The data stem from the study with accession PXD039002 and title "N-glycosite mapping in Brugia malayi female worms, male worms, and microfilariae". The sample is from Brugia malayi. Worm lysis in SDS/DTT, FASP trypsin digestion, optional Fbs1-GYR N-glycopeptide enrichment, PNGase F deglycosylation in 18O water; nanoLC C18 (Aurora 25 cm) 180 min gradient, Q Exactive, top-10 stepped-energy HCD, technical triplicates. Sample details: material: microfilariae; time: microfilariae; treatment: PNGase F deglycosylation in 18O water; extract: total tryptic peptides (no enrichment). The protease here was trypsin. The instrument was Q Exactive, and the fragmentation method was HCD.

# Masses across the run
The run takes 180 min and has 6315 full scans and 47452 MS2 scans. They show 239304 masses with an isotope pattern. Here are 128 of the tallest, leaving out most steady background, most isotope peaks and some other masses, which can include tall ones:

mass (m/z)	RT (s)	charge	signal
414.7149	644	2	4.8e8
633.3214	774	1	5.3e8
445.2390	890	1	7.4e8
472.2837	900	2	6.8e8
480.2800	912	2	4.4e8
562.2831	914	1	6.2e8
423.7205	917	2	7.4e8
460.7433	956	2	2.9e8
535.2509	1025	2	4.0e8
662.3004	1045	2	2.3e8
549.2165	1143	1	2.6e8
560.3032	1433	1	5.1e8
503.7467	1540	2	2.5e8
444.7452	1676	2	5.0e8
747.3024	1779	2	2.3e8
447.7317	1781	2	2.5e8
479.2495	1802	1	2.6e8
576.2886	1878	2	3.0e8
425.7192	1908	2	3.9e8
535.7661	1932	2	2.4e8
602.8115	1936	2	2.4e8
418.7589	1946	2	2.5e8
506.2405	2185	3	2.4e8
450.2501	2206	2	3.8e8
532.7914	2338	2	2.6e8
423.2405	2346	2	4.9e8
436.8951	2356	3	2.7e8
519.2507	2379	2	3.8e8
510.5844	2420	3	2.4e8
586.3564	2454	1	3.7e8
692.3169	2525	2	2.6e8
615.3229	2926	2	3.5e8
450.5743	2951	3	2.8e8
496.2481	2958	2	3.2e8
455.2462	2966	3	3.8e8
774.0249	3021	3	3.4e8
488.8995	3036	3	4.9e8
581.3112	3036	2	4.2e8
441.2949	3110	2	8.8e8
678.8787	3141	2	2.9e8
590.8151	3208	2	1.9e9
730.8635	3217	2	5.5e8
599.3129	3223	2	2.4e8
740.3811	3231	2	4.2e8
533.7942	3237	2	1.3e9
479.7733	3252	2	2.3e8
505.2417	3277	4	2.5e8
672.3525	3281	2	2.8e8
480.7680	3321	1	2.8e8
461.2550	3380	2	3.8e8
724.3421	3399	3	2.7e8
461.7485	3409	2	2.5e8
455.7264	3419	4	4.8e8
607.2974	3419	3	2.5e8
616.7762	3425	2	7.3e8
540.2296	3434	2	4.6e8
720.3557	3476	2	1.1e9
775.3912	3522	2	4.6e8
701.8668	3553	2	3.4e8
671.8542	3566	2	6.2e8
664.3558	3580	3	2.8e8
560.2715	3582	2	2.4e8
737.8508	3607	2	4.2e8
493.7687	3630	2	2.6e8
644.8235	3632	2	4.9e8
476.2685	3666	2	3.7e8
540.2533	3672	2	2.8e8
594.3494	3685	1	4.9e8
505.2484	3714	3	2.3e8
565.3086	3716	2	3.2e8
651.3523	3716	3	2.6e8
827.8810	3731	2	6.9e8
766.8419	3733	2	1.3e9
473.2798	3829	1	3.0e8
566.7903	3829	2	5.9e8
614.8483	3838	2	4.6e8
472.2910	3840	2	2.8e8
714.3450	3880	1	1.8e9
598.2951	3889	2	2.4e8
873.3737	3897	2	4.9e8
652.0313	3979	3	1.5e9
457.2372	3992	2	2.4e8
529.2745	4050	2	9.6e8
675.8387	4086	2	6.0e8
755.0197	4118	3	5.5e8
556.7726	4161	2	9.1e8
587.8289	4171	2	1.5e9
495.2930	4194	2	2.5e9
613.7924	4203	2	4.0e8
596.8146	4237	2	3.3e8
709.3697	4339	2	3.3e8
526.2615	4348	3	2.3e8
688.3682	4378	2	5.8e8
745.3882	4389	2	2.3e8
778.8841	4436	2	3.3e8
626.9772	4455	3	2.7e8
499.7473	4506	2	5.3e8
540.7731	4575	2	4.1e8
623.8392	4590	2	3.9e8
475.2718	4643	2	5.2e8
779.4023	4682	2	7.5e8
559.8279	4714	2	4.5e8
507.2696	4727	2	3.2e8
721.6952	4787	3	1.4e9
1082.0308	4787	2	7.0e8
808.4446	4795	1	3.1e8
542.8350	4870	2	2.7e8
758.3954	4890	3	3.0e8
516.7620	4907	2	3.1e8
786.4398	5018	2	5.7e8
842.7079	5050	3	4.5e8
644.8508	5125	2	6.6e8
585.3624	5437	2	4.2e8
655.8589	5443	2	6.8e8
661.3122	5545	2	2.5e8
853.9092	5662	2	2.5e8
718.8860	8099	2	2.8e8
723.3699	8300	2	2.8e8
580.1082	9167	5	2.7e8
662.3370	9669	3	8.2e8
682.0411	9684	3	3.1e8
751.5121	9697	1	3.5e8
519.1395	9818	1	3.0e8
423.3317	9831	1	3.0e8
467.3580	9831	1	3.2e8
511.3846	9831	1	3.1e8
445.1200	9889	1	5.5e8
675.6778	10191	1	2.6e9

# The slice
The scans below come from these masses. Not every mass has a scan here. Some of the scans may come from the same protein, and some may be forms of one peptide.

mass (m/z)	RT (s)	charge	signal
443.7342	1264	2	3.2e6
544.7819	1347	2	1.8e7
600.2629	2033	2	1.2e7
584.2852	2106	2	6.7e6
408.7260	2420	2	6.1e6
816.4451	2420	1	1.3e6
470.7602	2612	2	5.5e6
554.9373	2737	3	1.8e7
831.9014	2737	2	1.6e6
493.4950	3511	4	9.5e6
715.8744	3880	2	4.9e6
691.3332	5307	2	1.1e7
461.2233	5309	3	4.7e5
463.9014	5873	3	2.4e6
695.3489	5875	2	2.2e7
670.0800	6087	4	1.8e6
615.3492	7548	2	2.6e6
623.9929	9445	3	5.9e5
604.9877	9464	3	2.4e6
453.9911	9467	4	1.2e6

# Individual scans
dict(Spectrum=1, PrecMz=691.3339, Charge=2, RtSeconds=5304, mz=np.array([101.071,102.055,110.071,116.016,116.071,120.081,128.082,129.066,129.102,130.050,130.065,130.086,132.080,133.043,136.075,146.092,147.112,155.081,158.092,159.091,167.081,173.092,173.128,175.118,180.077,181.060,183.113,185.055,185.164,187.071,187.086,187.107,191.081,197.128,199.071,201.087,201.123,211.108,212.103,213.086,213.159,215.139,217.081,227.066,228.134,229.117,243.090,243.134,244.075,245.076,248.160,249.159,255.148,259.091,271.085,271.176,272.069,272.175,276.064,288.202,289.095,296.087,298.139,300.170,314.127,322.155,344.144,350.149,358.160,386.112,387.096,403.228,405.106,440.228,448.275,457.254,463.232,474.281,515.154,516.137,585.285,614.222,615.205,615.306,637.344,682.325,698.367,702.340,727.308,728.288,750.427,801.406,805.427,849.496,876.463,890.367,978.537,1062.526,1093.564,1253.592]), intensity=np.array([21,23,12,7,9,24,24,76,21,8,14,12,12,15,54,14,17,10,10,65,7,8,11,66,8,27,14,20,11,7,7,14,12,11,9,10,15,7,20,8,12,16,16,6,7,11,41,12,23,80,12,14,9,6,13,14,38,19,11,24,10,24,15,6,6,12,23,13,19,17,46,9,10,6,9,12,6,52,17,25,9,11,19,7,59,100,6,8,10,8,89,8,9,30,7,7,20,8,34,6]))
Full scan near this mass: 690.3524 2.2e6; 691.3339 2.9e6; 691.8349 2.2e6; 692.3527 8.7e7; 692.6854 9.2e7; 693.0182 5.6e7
Top candidate: QC(cam)DEVLYWIR 99%
Labelled peaks: a(1)+ 101.071, imm(E) 102.055, imm(C(cam)) 133.043, imm(Y) 136.075, y(1)-NH3+ 158.092, imm(W) 159.091, y(1)+ 175.118, internal VL-CO 185.164, internal EV-CO 201.123, internal EV-H2O 211.108, internal VL 213.159, internal DE-H2O 227.066, internal EV 229.117, internal DE 245.076, b(2)-H2O+ 271.085, y(2)-NH3+ 271.176, b(2)-NH3+ 272.069, internal WI-CO 272.175, internal C(cam)D 276.064, y(2)+ 288.202, b(2)+ 289.095, internal WI 300.170, internal YW-CO 322.155, internal DEV 344.144, internal YW 350.149, b(3)-H2O+ 386.112, b(3)-NH3+ 387.096, internal C(cam)DE 405.106, y(3)-NH3+ 457.254, internal LYW 463.232, y(3)+ 474.281, b(4)-H2O+ 515.154, b(4)-NH3+ 516.137, b(5)-H2O+ 614.222, b(5)-NH3+ 615.205, y(4)+ 637.344, precursor-H2O++ 682.325, b(6)-H2O+ 727.308, b(6)-NH3+ 728.288, y(5)+ 750.427, y(6)+ 849.496, b(7)-H2O+ 890.367, y(7)+ 978.537, y(8)+ 1093.564, y(9)+ 1253.592
Probable second peptide in the scan: ESIPNWQEAVIVSPDAGGAK, charge 3, m/z 690.02; its peaks: y(1)+ 147.112, b(2)+ 217.081, y(5)+ 403.228, y(7)+ 615.306, y(8)+ 702.340, y(9)+ 801.406

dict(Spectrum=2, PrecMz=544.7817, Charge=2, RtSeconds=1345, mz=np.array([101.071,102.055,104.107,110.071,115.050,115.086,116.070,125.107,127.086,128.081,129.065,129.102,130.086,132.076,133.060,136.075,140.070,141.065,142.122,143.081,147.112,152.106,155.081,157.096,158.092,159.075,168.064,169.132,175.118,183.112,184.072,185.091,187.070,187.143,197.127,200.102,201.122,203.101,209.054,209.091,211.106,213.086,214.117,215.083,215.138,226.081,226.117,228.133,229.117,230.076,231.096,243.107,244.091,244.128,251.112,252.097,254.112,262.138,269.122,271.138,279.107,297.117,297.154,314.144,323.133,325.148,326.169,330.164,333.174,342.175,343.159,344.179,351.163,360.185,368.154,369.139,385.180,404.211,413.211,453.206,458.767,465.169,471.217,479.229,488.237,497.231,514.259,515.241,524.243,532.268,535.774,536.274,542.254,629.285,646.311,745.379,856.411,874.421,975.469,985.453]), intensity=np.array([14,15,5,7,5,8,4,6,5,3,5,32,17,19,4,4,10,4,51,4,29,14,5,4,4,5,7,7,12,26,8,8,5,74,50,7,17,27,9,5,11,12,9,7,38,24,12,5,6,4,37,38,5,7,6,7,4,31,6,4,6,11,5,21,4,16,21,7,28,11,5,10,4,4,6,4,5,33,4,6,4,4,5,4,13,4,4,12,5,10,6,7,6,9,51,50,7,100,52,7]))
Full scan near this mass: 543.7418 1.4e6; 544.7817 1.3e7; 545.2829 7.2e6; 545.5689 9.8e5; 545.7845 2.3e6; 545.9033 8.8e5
Top candidate: ITEVNQAADK 99%
Labelled peaks: imm(Q) 101.071, imm(E) 102.055, internal AA-CO 115.086, y(1)-H2O+ 129.102, y(1)-NH3+ 130.086, internal AA 143.081, y(1)+ 147.112, internal AD-CO 159.075, internal AD 187.070, a(2)+ 187.143, b(2)-H2O+ 197.127, internal QA 200.102, internal EV-CO 201.122, internal TE-CO 203.101, internal EV-H2O 211.106, internal TE-H2O 213.086, internal VN 214.117, b(2)+ 215.138, internal EV 229.117, internal TE 231.096, internal NQ 243.107, y(2)-H2O+ 244.128, y(2)+ 262.138, internal QAA 271.138, internal NQA 314.144, internal EVN-H2O 325.148, b(3)-H2O+ 326.169, internal TEV 330.164, y(3)+ 333.174, internal VNQ 342.175, internal EVN 343.159, b(3)+ 344.179, internal NQAA 385.180, y(4)+ 404.211, internal VNQA 413.211, internal EVNQ 471.217, y(9)-H2O++ 479.229, y(9)++ 488.237, y(5)-H2O+ 514.259, y(5)-NH3+ 515.241, y(5)+ 532.268, precursor-H2O++ 535.774, precursor-H2O++ 13C 536.274, y(6)-NH3+ 629.285, y(6)+ 646.311, y(7)+ 745.379, y(8)-H2O+ 856.411, y(8)+ 874.421, y(9)+ 975.469

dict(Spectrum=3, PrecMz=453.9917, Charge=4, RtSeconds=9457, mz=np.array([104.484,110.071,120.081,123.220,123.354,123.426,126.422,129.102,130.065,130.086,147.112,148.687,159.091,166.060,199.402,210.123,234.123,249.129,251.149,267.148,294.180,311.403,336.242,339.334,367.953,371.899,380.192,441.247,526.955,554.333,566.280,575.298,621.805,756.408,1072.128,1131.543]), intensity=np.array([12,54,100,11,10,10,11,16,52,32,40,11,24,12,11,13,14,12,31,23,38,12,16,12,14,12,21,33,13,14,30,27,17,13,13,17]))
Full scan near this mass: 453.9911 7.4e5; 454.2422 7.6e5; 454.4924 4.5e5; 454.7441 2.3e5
Top candidate: LHELHSLWDQLFFK 99%
Labelled peaks: imm(H) 110.071, imm(F) 120.081, y(1)-H2O+ 129.102, y(1)-NH3+ 130.086, y(1)+ 147.112, imm(W) 159.091, b(2)+ 251.149, y(2)+ 294.180, b(3)+ 380.192, y(3)+ 441.247, y(4)+ 554.333, b(9)++ 566.280, b(9)+ 1131.543

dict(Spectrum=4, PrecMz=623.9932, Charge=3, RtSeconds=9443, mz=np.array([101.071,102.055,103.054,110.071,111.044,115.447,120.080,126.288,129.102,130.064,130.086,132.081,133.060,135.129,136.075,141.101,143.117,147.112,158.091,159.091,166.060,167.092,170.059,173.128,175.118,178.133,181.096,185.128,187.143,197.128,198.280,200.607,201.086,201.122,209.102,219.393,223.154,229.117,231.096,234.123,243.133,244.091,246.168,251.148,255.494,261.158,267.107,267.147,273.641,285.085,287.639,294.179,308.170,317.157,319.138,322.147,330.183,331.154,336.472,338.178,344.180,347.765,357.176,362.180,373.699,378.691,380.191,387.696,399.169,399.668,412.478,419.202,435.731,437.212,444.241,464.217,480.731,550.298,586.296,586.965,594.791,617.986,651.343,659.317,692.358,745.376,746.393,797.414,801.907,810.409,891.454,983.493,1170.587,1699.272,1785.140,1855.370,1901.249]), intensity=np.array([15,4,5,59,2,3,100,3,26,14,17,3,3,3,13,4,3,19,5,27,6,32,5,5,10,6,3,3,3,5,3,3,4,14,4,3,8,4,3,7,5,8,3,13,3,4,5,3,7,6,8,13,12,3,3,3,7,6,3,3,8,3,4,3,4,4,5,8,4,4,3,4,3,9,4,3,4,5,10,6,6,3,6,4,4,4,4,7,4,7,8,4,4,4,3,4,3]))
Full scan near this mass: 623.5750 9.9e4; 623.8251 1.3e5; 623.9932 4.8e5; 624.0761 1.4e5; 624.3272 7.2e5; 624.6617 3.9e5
Top candidate: LHE(cam)LHSLWDQLFFK 40% or LHELH(cam)SLWDQLFFK 35%
The fragments leave the site open.
Labelled peaks, assuming the first: imm(Q) 101.071, imm(H) 110.071, imm(F) 120.080, y(1)-H2O+ 129.102, y(1)-NH3+ 130.086, y(1)+ 147.112, imm(W) 159.091, internal SL-CO 173.128, internal SL 201.122, a(2)+ 223.154, internal DQ 244.091, b(2)+ 251.148, internal LF 261.158, y(2)+ 294.179, internal LHS 338.178, b(5)++ 344.180, internal DQL 357.176, b(6)-H2O++ 378.691, b(6)++ 387.696, b(3)-H2O+ 419.202, b(3)+ 437.212, b(7)++ 444.241, b(4)+ 550.298, y(13)+++ 586.296, b(9)++ 594.791, precursor-H2O+++ 617.986, y(6)+ 797.414, y(12)++ 810.409, y(7)+ 983.493

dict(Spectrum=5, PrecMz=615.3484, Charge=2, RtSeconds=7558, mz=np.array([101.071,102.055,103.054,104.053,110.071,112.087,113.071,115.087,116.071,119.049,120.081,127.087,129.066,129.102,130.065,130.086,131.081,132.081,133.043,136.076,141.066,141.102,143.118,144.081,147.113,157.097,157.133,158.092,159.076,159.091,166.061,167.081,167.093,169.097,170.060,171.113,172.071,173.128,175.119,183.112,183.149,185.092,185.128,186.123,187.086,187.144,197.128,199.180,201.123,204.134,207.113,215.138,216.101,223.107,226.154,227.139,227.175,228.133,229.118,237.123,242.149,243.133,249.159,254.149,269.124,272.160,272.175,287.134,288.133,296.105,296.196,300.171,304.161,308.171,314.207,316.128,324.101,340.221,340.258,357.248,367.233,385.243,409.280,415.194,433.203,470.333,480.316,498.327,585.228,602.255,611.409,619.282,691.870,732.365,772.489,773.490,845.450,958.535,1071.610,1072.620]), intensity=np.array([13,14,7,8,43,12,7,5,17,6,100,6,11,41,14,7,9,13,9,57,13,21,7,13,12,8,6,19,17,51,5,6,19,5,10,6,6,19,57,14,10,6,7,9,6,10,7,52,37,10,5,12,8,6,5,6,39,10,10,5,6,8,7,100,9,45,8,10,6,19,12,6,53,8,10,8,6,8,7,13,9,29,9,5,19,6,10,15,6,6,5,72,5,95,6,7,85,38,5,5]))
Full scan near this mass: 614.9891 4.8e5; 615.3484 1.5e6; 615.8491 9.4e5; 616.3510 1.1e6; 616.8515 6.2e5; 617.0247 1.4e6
Top candidate: ASLLLLWEER 99%
Labelled peaks: imm(E) 102.055, imm(R-NH3) 112.087, a(2)+ 131.081, b(2)-H2O+ 141.066, y(1)-NH3+ 158.092, b(2)+ 159.076, imm(W) 159.091, internal SL-CO 173.128, y(1)+ 175.119, internal SL-H2O 183.112, internal LL-CO 199.180, internal SL 201.123, internal LL 227.175, b(3)-H2O+ 254.149, b(3)+ 272.160, internal LW-CO 272.175, y(2)-NH3+ 287.134, internal WE-CO 288.133, internal SLL-H2O 296.196, internal LW 300.171, y(2)+ 304.161, internal SLL 314.207, internal WE 316.128, internal LLL 340.258, a(4)+ 357.248, b(4)-H2O+ 367.233, b(4)+ 385.243, y(3)-H2O+ 415.194, y(3)+ 433.203, a(5)+ 470.333, b(5)-H2O+ 480.316, b(5)+ 498.327, y(4)-NH3+ 602.255, b(6)+ 611.409, y(4)+ 619.282, y(5)+ 732.365, y(6)+ 845.450, y(7)+ 958.535, y(8)+ 1071.610, y(8)+ 13C 1072.620

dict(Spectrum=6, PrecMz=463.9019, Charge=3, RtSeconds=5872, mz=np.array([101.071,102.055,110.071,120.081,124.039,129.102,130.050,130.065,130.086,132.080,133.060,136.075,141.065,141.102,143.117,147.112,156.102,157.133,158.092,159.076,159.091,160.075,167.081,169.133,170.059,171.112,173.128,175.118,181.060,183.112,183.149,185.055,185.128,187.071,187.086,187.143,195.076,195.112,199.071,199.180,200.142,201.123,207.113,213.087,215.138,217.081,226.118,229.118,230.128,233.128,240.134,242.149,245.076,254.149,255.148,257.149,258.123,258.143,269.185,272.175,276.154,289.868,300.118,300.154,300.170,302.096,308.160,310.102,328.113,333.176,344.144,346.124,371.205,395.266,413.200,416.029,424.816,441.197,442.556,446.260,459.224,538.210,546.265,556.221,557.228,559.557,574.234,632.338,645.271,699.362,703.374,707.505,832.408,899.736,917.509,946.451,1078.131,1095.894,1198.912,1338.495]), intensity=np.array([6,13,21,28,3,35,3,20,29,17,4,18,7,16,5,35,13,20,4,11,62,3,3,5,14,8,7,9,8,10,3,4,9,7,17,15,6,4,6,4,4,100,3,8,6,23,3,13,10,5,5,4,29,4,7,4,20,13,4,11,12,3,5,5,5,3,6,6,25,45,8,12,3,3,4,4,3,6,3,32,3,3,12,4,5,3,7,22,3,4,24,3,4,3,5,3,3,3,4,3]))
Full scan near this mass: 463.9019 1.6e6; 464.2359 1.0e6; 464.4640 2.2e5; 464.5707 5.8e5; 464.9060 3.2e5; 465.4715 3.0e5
Top candidate: DIDETLAWIGEK 99%
Labelled peaks: imm(E) 102.055, y(1)-H2O+ 129.102, y(1)-NH3+ 130.086, y(1)+ 147.112, imm(W) 159.091, a(2)+ 201.123, b(2)+ 229.118, y(2)-H2O+ 258.143, y(2)+ 276.154, internal IGE 300.154, y(5)-NH3++ 308.160, internal DET-H2O 328.113, y(3)+ 333.176, b(3)+ 344.144, internal DET 346.124, internal LAW 371.205, y(4)+ 446.260, b(5)-H2O+ 556.221, b(5)+ 574.234, y(5)+ 632.338, y(6)+ 703.374, y(8)+ 917.509

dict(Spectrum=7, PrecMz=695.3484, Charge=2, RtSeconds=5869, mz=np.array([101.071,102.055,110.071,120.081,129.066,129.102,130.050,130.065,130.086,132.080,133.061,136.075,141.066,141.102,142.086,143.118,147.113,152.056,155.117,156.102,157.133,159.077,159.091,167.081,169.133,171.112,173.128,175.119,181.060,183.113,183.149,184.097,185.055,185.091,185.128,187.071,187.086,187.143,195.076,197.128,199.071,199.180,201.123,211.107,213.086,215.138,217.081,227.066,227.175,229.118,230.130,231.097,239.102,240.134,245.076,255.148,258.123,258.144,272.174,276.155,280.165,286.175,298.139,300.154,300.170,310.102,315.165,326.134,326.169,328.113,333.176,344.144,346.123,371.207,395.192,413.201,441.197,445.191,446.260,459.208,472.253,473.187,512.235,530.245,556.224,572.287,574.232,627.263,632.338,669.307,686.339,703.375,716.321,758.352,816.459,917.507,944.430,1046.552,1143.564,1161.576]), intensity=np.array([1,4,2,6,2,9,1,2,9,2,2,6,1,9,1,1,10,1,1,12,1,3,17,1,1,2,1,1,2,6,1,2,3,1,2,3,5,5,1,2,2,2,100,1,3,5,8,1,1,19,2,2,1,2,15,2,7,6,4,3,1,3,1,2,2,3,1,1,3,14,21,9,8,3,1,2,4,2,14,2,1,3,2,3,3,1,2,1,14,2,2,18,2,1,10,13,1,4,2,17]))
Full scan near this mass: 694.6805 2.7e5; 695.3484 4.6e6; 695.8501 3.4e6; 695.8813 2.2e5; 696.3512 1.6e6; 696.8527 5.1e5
Same neutral mass as scan 6, at another charge and at about the same time. Recurring here: scan 6's b(5)+, y(1)+, y(2)+, y(3)+, y(4)+, y(5)+, y(6)+ and y(8)+.
Top candidate: DIDETLAWIGEK 99%
Labelled peaks: imm(E) 102.055, y(1)-H2O+ 129.102, y(1)-NH3+ 130.086, internal IG-CO 143.118, y(1)+ 147.113, internal LA-CO 157.133, internal GE-CO 159.077, imm(W) 159.091, internal IG 171.112, internal LA 185.128, internal GE 187.071, internal TL-CO 187.143, internal TL-H2O 197.128, a(2)+ 201.123, b(2)-H2O+ 211.107, internal ET-H2O 213.086, internal TL 215.138, internal DE-CO 217.081, internal DE-H2O 227.066, b(2)+ 229.118, internal AW-CO 230.130, internal ET 231.097, internal DE 245.076, internal AW 258.123, y(2)-H2O+ 258.144, internal WI-CO 272.174, y(2)+ 276.155, internal TLA 286.175, internal IGE 300.154, internal WI 300.170, y(3)-H2O+ 315.165, b(3)-H2O+ 326.134, internal DET-H2O 328.113, y(3)+ 333.176, b(3)+ 344.144, internal DET 346.123, internal LAW 371.207, a(4)+ 445.191, y(4)+ 446.260, internal IDET 459.208, internal TLAW 472.253, b(4)+ 473.187, b(5)-H2O+ 556.224, y(10)-H2O++ 572.287, b(5)+ 574.232, y(5)+ 632.338, b(6)-H2O+ 669.307, precursor-H2O++ 686.339, y(6)+ 703.375, b(7)+ 758.352, y(7)+ 816.459, y(8)+ 917.507, b(8)+ 944.430, y(9)+ 1046.552, y(10)-H2O+ 1143.564, y(10)+ 1161.576

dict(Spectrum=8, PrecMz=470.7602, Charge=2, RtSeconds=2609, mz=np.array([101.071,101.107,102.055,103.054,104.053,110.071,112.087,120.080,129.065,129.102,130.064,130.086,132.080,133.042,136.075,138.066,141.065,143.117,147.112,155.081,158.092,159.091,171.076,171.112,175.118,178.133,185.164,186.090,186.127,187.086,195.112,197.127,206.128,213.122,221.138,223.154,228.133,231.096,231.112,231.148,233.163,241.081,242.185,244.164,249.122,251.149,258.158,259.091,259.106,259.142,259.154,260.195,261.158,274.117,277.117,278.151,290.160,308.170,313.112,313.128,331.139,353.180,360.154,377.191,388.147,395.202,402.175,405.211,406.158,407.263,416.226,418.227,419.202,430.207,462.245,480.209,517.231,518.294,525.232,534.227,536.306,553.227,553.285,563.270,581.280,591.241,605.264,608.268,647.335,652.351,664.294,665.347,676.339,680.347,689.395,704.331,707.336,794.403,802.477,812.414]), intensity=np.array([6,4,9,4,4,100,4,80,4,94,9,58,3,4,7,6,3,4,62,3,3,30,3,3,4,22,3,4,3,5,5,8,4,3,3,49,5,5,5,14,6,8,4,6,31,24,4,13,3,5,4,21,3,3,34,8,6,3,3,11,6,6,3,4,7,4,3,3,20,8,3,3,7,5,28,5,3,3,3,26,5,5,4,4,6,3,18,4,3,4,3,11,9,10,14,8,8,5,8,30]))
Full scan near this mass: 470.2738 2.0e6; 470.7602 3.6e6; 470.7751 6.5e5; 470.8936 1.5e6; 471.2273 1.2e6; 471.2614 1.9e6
Top candidate: KFEEFLK 99%
Labelled peaks: a(1)+ 101.107, imm(E) 102.055, imm(F) 120.080, y(1)-H2O+ 129.102, y(1)-NH3+ 130.086, y(1)+ 147.112, y(2)-H2O+ 242.185, b(2)-H2O+ 258.158, b(2)-NH3+ 259.142, y(2)+ 260.195, internal FEE-H2O 388.147, b(3)+ 405.211, internal FEE 406.158, y(3)+ 407.263, precursor-NH3++ 462.245, b(4)-NH3+ 517.231, y(4)-H2O+ 518.294, y(4)+ 536.306, internal FEEF 553.227, y(5)-H2O+ 647.335, b(5)-NH3+ 664.294, y(5)+ 665.347, b(6)+ 794.403, y(6)+ 812.414
Probable second peptide in the scan: HIGSWVIK, charge 2, m/z 470.27; its peaks: b(2)+ 251.149, b(3)+ 308.170, b(4)+ 395.202, b(5)+ 581.280, b(6)+ 680.347, y(6)+ 689.395, y(7)+ 802.477

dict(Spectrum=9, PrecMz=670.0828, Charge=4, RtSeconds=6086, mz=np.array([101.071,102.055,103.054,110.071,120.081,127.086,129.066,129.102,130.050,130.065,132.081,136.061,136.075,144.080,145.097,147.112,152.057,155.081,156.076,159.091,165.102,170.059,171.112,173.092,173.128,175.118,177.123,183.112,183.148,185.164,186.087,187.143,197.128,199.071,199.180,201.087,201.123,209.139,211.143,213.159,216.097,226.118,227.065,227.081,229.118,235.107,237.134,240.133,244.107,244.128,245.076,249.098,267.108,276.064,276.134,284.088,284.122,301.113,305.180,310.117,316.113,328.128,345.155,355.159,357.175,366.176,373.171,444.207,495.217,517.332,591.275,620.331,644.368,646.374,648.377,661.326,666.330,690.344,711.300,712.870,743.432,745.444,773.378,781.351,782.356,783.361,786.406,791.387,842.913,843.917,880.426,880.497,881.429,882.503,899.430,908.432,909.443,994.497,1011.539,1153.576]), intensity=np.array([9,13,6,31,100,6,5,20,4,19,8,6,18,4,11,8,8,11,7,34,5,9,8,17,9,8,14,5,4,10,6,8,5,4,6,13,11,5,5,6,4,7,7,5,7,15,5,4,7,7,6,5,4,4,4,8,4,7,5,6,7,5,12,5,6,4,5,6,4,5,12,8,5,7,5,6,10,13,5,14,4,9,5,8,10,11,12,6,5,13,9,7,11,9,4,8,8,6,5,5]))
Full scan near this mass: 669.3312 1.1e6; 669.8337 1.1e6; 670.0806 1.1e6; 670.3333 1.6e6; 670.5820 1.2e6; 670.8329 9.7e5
Top candidate: DKEAFVTAEDFGQDLEHVEVLQR selected as M+2 98%
Labelled peaks: imm(Q) 101.071, imm(E) 102.055, imm(H) 110.071, imm(F) 120.081, y(1)+ 175.118, b(2)-H2O+ 226.118, b(2)+ 244.128, internal GQD 301.113, internal AED 316.113, b(3)-H2O+ 355.159, internal QDL 357.175, internal EHV 366.176, b(3)+ 373.171, b(4)+ 444.207, internal DLEH 495.217, b(5)+ 591.275, y(5)+ 644.368, b(6)+ 690.344, y(6)+ 743.432, b(7)-H2O+ 773.378, b(7)+ 791.387, y(14)++ 842.913, y(7)+ 880.497

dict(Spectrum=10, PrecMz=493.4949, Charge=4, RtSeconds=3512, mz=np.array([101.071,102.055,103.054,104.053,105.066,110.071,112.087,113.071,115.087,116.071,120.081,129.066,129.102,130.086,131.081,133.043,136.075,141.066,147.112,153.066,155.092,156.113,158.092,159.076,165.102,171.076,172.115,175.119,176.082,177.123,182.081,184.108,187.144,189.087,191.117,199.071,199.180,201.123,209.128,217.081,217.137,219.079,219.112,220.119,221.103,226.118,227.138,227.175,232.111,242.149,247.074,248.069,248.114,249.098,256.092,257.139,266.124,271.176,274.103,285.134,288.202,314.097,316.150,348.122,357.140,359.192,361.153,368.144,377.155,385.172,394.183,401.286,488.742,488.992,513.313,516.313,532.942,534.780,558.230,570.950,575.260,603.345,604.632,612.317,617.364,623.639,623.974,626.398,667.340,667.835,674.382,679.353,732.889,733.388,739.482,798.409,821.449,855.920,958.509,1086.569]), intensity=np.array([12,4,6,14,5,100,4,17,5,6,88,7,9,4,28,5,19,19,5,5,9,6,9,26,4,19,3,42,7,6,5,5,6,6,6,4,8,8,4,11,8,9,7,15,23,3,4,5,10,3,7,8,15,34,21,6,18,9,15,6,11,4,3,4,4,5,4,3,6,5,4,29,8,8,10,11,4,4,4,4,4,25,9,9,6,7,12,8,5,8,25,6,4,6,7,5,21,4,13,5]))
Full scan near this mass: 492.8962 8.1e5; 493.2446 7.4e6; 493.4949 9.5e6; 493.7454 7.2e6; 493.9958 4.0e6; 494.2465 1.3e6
Top candidate: TGTDMIQHQHFASDIIR selected as M+1 99%
Labelled peaks: imm(Q) 101.071, imm(M) 104.053, imm(H) 110.071, imm(R-NH3) 112.087, imm(F) 120.081, a(2)+ 131.081, b(2)-H2O+ 141.066, y(1)-NH3+ 158.092, b(2)+ 159.076, y(1)+ 175.119, internal TD-CO 189.087, internal FA-CO 191.117, internal TD-H2O 199.071, internal II-CO 199.180, internal TD 217.081, internal DM-CO 219.079, internal FA 219.112, internal II 227.175, internal IQ 242.149, internal DM 247.074, internal GTD-H2O 256.092, internal HF-CO 257.139, internal QH 266.124, y(2)-NH3+ 271.176, internal GTD 274.103, internal HF 285.134, y(2)+ 288.202, internal SDI 316.150, internal TDM 348.122, b(4)-H2O+ 357.140, internal QHQ 394.183, y(3)+ 401.286, precursor-H2O++++ 488.742, precursor-NH3++++ 488.992, y(4)+ 516.313, y(9)-H2O++ 534.780, y(14)+++ 570.950, b(10)++ 575.260, y(5)+ 603.345, y(15)+++ 604.632, y(10)++ 612.317, y(16)+++ 623.639, y(16)+++ 13C 623.974, y(11)-H2O++ 667.340, y(11)-NH3++ 667.835, y(6)+ 674.382, y(12)++ 732.889, y(12)++ 13C 733.388, y(13)++ 798.409, y(7)+ 821.449, y(14)++ 855.920, y(8)+ 958.509, y(9)+ 1086.569

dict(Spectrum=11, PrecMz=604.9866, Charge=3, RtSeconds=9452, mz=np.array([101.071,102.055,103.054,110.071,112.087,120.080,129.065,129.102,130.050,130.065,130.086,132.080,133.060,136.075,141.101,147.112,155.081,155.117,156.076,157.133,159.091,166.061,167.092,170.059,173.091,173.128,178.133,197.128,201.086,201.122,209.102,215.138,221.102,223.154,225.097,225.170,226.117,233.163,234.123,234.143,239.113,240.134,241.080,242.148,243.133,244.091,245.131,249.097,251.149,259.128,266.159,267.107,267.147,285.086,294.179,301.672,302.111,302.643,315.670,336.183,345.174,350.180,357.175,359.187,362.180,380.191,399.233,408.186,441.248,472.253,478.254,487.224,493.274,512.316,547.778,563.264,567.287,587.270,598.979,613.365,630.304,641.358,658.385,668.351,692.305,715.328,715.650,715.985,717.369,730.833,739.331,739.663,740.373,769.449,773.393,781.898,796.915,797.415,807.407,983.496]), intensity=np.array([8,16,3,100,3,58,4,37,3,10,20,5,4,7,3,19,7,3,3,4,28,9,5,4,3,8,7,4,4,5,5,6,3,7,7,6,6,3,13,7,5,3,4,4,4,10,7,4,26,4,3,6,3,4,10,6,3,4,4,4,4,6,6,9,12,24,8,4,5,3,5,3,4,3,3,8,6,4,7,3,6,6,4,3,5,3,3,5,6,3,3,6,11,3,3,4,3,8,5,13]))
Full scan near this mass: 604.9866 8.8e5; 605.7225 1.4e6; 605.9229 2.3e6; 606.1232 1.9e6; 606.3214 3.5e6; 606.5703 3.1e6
The same neutral mass as scan 3, at another charge and at about the same time. Shared peaks include that scan's b(2)+, b(3)+, y(1)+, y(2)+ and y(3)+.
Top candidate: LHELHSLWDQLFFK 99%
Labelled peaks: imm(Q) 101.071, imm(E) 102.055, imm(H) 110.071, imm(F) 120.080, y(1)-H2O+ 129.102, y(1)-NH3+ 130.086, y(1)+ 147.112, imm(W) 159.091, internal SL-CO 173.128, internal SL 201.122, internal EL-CO 215.138, a(2)+ 223.154, internal HS 225.097, internal HE-CO 239.113, internal QL 242.148, internal EL 243.133, internal DQ 244.091, internal HE-H2O 249.097, b(2)+ 251.149, internal HE 267.107, y(2)+ 294.179, internal WD 302.111, b(5)++ 315.670, b(6)-H2O++ 350.180, internal DQL 357.175, b(6)++ 359.187, b(3)-H2O+ 362.180, b(3)+ 380.191, y(3)+ 441.248, b(4)+ 493.274, y(13)+++ 567.287, precursor-H2O+++ 598.979, b(10)++ 630.304, b(6)+ 717.369, y(12)-NH3++ 773.393, y(12)++ 781.898, y(6)+ 797.415, y(7)+ 983.496

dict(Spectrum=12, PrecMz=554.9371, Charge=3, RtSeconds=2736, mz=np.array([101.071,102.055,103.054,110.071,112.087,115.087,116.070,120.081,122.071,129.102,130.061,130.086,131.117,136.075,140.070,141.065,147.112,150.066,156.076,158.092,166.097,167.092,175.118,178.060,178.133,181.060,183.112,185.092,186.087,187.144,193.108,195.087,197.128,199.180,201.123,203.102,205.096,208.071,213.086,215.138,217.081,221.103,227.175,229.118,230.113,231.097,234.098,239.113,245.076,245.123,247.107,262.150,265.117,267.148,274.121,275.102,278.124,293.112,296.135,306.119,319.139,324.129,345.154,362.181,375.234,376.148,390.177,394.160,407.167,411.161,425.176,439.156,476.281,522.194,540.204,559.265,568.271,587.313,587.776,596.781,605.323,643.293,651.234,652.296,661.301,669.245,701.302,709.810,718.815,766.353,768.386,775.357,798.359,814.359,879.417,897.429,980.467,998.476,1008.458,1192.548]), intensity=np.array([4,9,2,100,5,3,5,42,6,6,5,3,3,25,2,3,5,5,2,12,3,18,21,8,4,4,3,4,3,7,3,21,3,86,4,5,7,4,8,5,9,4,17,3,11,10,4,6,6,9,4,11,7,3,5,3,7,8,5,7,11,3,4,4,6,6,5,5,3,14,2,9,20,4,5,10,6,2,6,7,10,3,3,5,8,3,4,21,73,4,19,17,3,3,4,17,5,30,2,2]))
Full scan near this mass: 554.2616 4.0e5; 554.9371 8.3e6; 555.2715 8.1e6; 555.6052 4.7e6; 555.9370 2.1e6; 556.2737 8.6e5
Top candidate: LIDEGHTEYETISR 99%
Labelled peaks: imm(E) 102.055, imm(H) 110.071, imm(R-NH3) 112.087, imm(Y) 136.075, y(1)-NH3+ 158.092, internal GH-CO 167.092, y(1)+ 175.118, internal IS-H2O 183.112, internal TI-CO 187.144, internal GH 195.087, internal TI-H2O 197.128, a(2)+ 199.180, internal IS 201.123, internal TE-CO 203.102, internal TE-H2O 213.086, internal TI 215.138, internal DE-CO 217.081, internal HT-H2O 221.103, b(2)+ 227.175, internal ID 229.118, internal TE 231.097, internal HT 239.113, internal DE 245.076, y(2)-NH3+ 245.123, y(2)+ 262.150, internal EY-CO 265.117, internal EY-H2O 275.102, internal GHT-H2O 278.124, internal EY 293.112, internal GHT 296.135, internal EGH-H2O 306.119, internal EGH 324.129, y(3)+ 375.234, internal TEY-H2O 376.148, internal TEY 394.160, internal EGHT 425.176, internal DEGH 439.156, y(4)+ 476.281, y(9)-H2O++ 559.265, y(9)++ 568.271, y(5)-H2O+ 587.313, y(10)-H2O++ 587.776, y(10)++ 596.781, y(5)+ 605.323, y(11)-H2O++ 652.296, y(11)++ 661.301, y(12)-H2O++ 709.810, y(12)++ 718.815, y(13)-H2O++ 766.353, y(6)+ 768.386, y(13)++ 775.357, y(7)-H2O+ 879.417, y(7)+ 897.429, y(8)-H2O+ 980.467, y(8)+ 998.476, y(10)+ 1192.548

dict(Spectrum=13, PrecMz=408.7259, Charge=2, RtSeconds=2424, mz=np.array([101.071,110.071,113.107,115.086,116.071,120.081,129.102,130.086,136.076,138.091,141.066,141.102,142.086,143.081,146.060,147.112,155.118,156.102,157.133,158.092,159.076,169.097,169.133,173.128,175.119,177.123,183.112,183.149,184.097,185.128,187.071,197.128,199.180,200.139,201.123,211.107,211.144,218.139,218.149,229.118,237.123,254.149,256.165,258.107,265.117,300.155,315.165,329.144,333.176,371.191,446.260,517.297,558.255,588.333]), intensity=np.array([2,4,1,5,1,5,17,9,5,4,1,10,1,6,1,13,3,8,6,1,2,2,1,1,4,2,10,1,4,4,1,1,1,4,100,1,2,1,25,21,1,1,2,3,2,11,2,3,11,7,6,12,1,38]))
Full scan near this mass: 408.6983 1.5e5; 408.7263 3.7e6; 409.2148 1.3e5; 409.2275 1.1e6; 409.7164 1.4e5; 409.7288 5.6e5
Top candidate: DLAALDAK 99%
Labelled peaks: internal AA-CO 115.086, y(1)-H2O+ 129.102, y(1)-NH3+ 130.086, internal AA 143.081, y(1)+ 147.112, internal LA-CO 157.133, internal DA-CO 159.076, internal LA 185.128, internal DA 187.071, y(2)-H2O+ 200.139, a(2)+ 201.123, b(2)-H2O+ 211.107, y(2)+ 218.149, b(2)+ 229.118, internal LAA 256.165, b(3)+ 300.155, y(3)-H2O+ 315.165, y(3)+ 333.176, b(4)+ 371.191, y(4)+ 446.260, y(5)+ 517.297, y(6)+ 588.333

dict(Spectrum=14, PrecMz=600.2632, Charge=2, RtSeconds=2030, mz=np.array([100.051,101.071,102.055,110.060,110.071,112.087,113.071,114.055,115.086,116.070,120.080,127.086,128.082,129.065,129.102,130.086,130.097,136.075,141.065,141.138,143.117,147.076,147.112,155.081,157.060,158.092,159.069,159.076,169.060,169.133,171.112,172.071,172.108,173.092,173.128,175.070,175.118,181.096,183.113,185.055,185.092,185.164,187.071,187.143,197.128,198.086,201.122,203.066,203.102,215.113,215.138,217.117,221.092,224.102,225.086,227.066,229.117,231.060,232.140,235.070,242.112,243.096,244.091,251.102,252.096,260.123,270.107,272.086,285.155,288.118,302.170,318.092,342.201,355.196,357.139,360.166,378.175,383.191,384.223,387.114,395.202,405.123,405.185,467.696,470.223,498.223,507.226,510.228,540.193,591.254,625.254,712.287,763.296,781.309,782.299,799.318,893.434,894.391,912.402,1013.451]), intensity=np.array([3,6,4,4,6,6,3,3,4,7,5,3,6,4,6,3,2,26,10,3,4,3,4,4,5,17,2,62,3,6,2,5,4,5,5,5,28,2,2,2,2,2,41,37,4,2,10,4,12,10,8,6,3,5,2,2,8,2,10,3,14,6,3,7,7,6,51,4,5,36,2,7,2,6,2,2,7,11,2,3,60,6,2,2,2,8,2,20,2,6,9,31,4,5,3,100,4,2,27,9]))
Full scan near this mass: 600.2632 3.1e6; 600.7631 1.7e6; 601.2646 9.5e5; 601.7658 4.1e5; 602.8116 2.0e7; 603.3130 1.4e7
Top candidate: DATLSSDDYGR 99%
Labelled peaks: imm(R-NH3) 112.087, imm(Y) 136.075, internal SS-CO 147.076, internal AT-H2O 155.081, internal SS-H2O 157.060, y(1)-NH3+ 158.092, a(2)+ 159.076, b(2)-H2O+ 169.060, internal AT 173.092, internal LS-CO 173.128, internal SS 175.070, y(1)+ 175.118, internal LS-H2O 183.113, internal SD-H2O 185.055, b(2)+ 187.071, internal TL-CO 187.143, internal TL-H2O 197.128, internal LS 201.122, internal SD 203.066, y(2)-NH3+ 215.113, internal TL 215.138, internal YG 221.092, internal DD 231.060, y(2)+ 232.140, a(3)+ 260.123, b(3)-H2O+ 270.107, b(3)+ 288.118, internal TLS 302.170, internal SDD 318.092, y(3)-NH3+ 378.175, b(4)-H2O+ 383.191, y(3)+ 395.202, internal SSDD 405.123, b(5)-H2O+ 470.223, y(9)-H2O++ 498.223, y(9)++ 507.226, y(4)+ 510.228, precursor-H2O++ 591.254, y(5)+ 625.254, y(6)+ 712.287, y(7)-H2O+ 781.309, y(7)-NH3+ 782.299, y(7)+ 799.318, y(8)-H2O+ 894.391, y(8)+ 912.402, y(9)+ 1013.451

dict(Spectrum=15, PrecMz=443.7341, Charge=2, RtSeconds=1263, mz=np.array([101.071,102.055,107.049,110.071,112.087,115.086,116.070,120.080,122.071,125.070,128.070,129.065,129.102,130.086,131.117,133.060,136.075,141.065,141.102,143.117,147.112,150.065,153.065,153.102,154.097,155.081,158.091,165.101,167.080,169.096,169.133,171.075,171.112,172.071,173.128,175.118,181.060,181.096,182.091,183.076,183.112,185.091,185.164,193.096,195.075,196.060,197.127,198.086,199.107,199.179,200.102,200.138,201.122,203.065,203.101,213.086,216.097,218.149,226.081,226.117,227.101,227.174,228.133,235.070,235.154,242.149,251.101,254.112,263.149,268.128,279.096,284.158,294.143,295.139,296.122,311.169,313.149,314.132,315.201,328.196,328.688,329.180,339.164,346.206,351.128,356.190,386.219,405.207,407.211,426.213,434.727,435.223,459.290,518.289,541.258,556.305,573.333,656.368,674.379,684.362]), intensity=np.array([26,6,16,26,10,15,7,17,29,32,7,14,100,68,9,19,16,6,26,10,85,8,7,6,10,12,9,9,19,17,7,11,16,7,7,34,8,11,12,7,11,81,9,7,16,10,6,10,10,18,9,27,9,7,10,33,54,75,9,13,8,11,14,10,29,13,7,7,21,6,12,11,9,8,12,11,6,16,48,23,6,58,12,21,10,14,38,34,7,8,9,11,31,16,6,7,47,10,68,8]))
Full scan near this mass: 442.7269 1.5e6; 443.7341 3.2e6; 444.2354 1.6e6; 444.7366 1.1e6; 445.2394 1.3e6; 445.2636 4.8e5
Top candidate: DPTNLQAK 99%
Labelled peaks: imm(Q) 101.071, y(1)-H2O+ 129.102, y(1)-NH3+ 130.086, y(1)+ 147.112, a(2)+ 185.091, b(2)-H2O+ 195.075, y(2)-H2O+ 200.138, y(2)-NH3+ 201.122, b(2)+ 213.086, y(2)+ 218.149, internal PTN-H2O 295.139, b(3)-H2O+ 296.122, internal PTN 313.149, b(3)+ 314.132, y(3)-H2O+ 328.196, y(6)-H2O++ 328.688, y(3)-NH3+ 329.180, y(3)+ 346.206, internal NLQ 356.190, y(7)++ 386.219, precursor-H2O++ 434.727, precursor-NH3++ 435.223, y(4)+ 459.290, b(5)+ 541.258, y(5)-NH3+ 556.305, y(5)+ 573.333, y(6)-H2O+ 656.368, y(6)+ 674.379

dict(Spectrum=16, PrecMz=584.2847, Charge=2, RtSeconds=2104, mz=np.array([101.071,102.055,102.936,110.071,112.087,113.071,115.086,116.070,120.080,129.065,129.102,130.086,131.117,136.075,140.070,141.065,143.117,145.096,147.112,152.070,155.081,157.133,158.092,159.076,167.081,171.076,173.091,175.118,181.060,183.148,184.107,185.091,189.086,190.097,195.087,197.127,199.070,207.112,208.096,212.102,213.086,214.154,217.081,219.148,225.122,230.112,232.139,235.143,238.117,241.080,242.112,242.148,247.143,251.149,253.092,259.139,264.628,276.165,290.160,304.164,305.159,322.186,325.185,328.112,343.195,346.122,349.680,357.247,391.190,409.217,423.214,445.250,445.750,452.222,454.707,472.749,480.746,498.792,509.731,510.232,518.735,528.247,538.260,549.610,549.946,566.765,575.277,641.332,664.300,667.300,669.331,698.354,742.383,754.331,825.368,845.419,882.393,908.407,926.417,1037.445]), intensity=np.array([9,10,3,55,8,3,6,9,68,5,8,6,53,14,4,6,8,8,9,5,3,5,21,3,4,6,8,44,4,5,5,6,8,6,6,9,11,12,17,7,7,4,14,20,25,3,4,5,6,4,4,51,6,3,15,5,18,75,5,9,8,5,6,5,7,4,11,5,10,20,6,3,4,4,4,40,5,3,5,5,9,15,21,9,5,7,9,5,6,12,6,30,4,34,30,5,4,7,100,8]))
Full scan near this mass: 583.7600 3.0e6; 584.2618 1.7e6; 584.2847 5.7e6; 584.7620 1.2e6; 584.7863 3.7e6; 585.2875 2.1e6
Top candidate: LQTASEESFR 99%
Labelled peaks: imm(Q) 101.071, imm(E) 102.055, imm(R-NH3) 112.087, imm(F) 120.080, y(1)-NH3+ 158.092, y(1)+ 175.118, a(2)+ 214.154, b(2)-NH3+ 225.122, b(2)+ 242.148, y(2)-NH3+ 305.159, y(2)+ 322.186, b(3)-H2O+ 325.185, internal SEE-H2O 328.112, b(3)+ 343.195, internal SEE 346.122, y(3)+ 409.217, y(8)-H2O++ 454.707, y(9)-H2O++ 518.735, y(4)+ 538.260, precursor-H2O++ 575.277, y(5)+ 667.300, y(6)+ 754.331, y(7)+ 825.368, y(8)-H2O+ 908.407, y(8)+ 926.417, y(9)-NH3+ 1037.445

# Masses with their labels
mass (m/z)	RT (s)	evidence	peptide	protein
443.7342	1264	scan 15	DPTNLQAK	Bma-spc-1
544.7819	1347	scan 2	ITEVNQAADK	Bma-spc-1
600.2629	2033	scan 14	DATLSSDDYGR	Bma-spc-1
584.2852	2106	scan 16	LQTASEESFR	Bma-spc-1
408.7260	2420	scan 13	DLAALDAK	Bma-spc-1
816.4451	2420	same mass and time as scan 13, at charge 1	DLAALDAK	Bma-spc-1
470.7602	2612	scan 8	KFEEFLK	Bma-spc-1
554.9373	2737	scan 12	LIDEGHTEYETISR	Bma-spc-1
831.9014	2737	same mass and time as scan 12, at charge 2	LIDEGHTEYETISR	Bma-spc-1
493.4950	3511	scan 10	TGTDMIQHQHFASDIIR selected as M+1	Bma-spc-1
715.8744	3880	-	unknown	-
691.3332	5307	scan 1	QC(cam)DEVLYWIR	Bma-spc-1
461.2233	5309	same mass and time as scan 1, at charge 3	QC(cam)DEVLYWIR	Bma-spc-1
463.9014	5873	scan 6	DIDETLAWIGEK	Bma-spc-1
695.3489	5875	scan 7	DIDETLAWIGEK	Bma-spc-1
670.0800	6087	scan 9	DKEAFVTAEDFGQDLEHVEVLQR selected as M+2	Bma-spc-1
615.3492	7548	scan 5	ASLLLLWEER	Bma-spc-1
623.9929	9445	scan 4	LHE(cam)LHSLWDQLFFK (only a guess)	Bma-spc-1, if the peptide is right
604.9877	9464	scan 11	LHELHSLWDQLFFK	Bma-spc-1
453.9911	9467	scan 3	LHELHSLWDQLFFK	Bma-spc-1

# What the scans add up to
- Scans 1, 2, 3, 5, 6, 7, 8, 9, 10, 11, 12, 13, 14, 15 and 16: 13 peptides of BMA-SPC-1 (Bma-spc-1, A0A0H5S2L4). These scans cover residues 81-98, 122-138, 141-154, 174-213, 222-245, 280-302, 320-327 and 467-476 of its 2424 residues. Scan 4 may belong here too.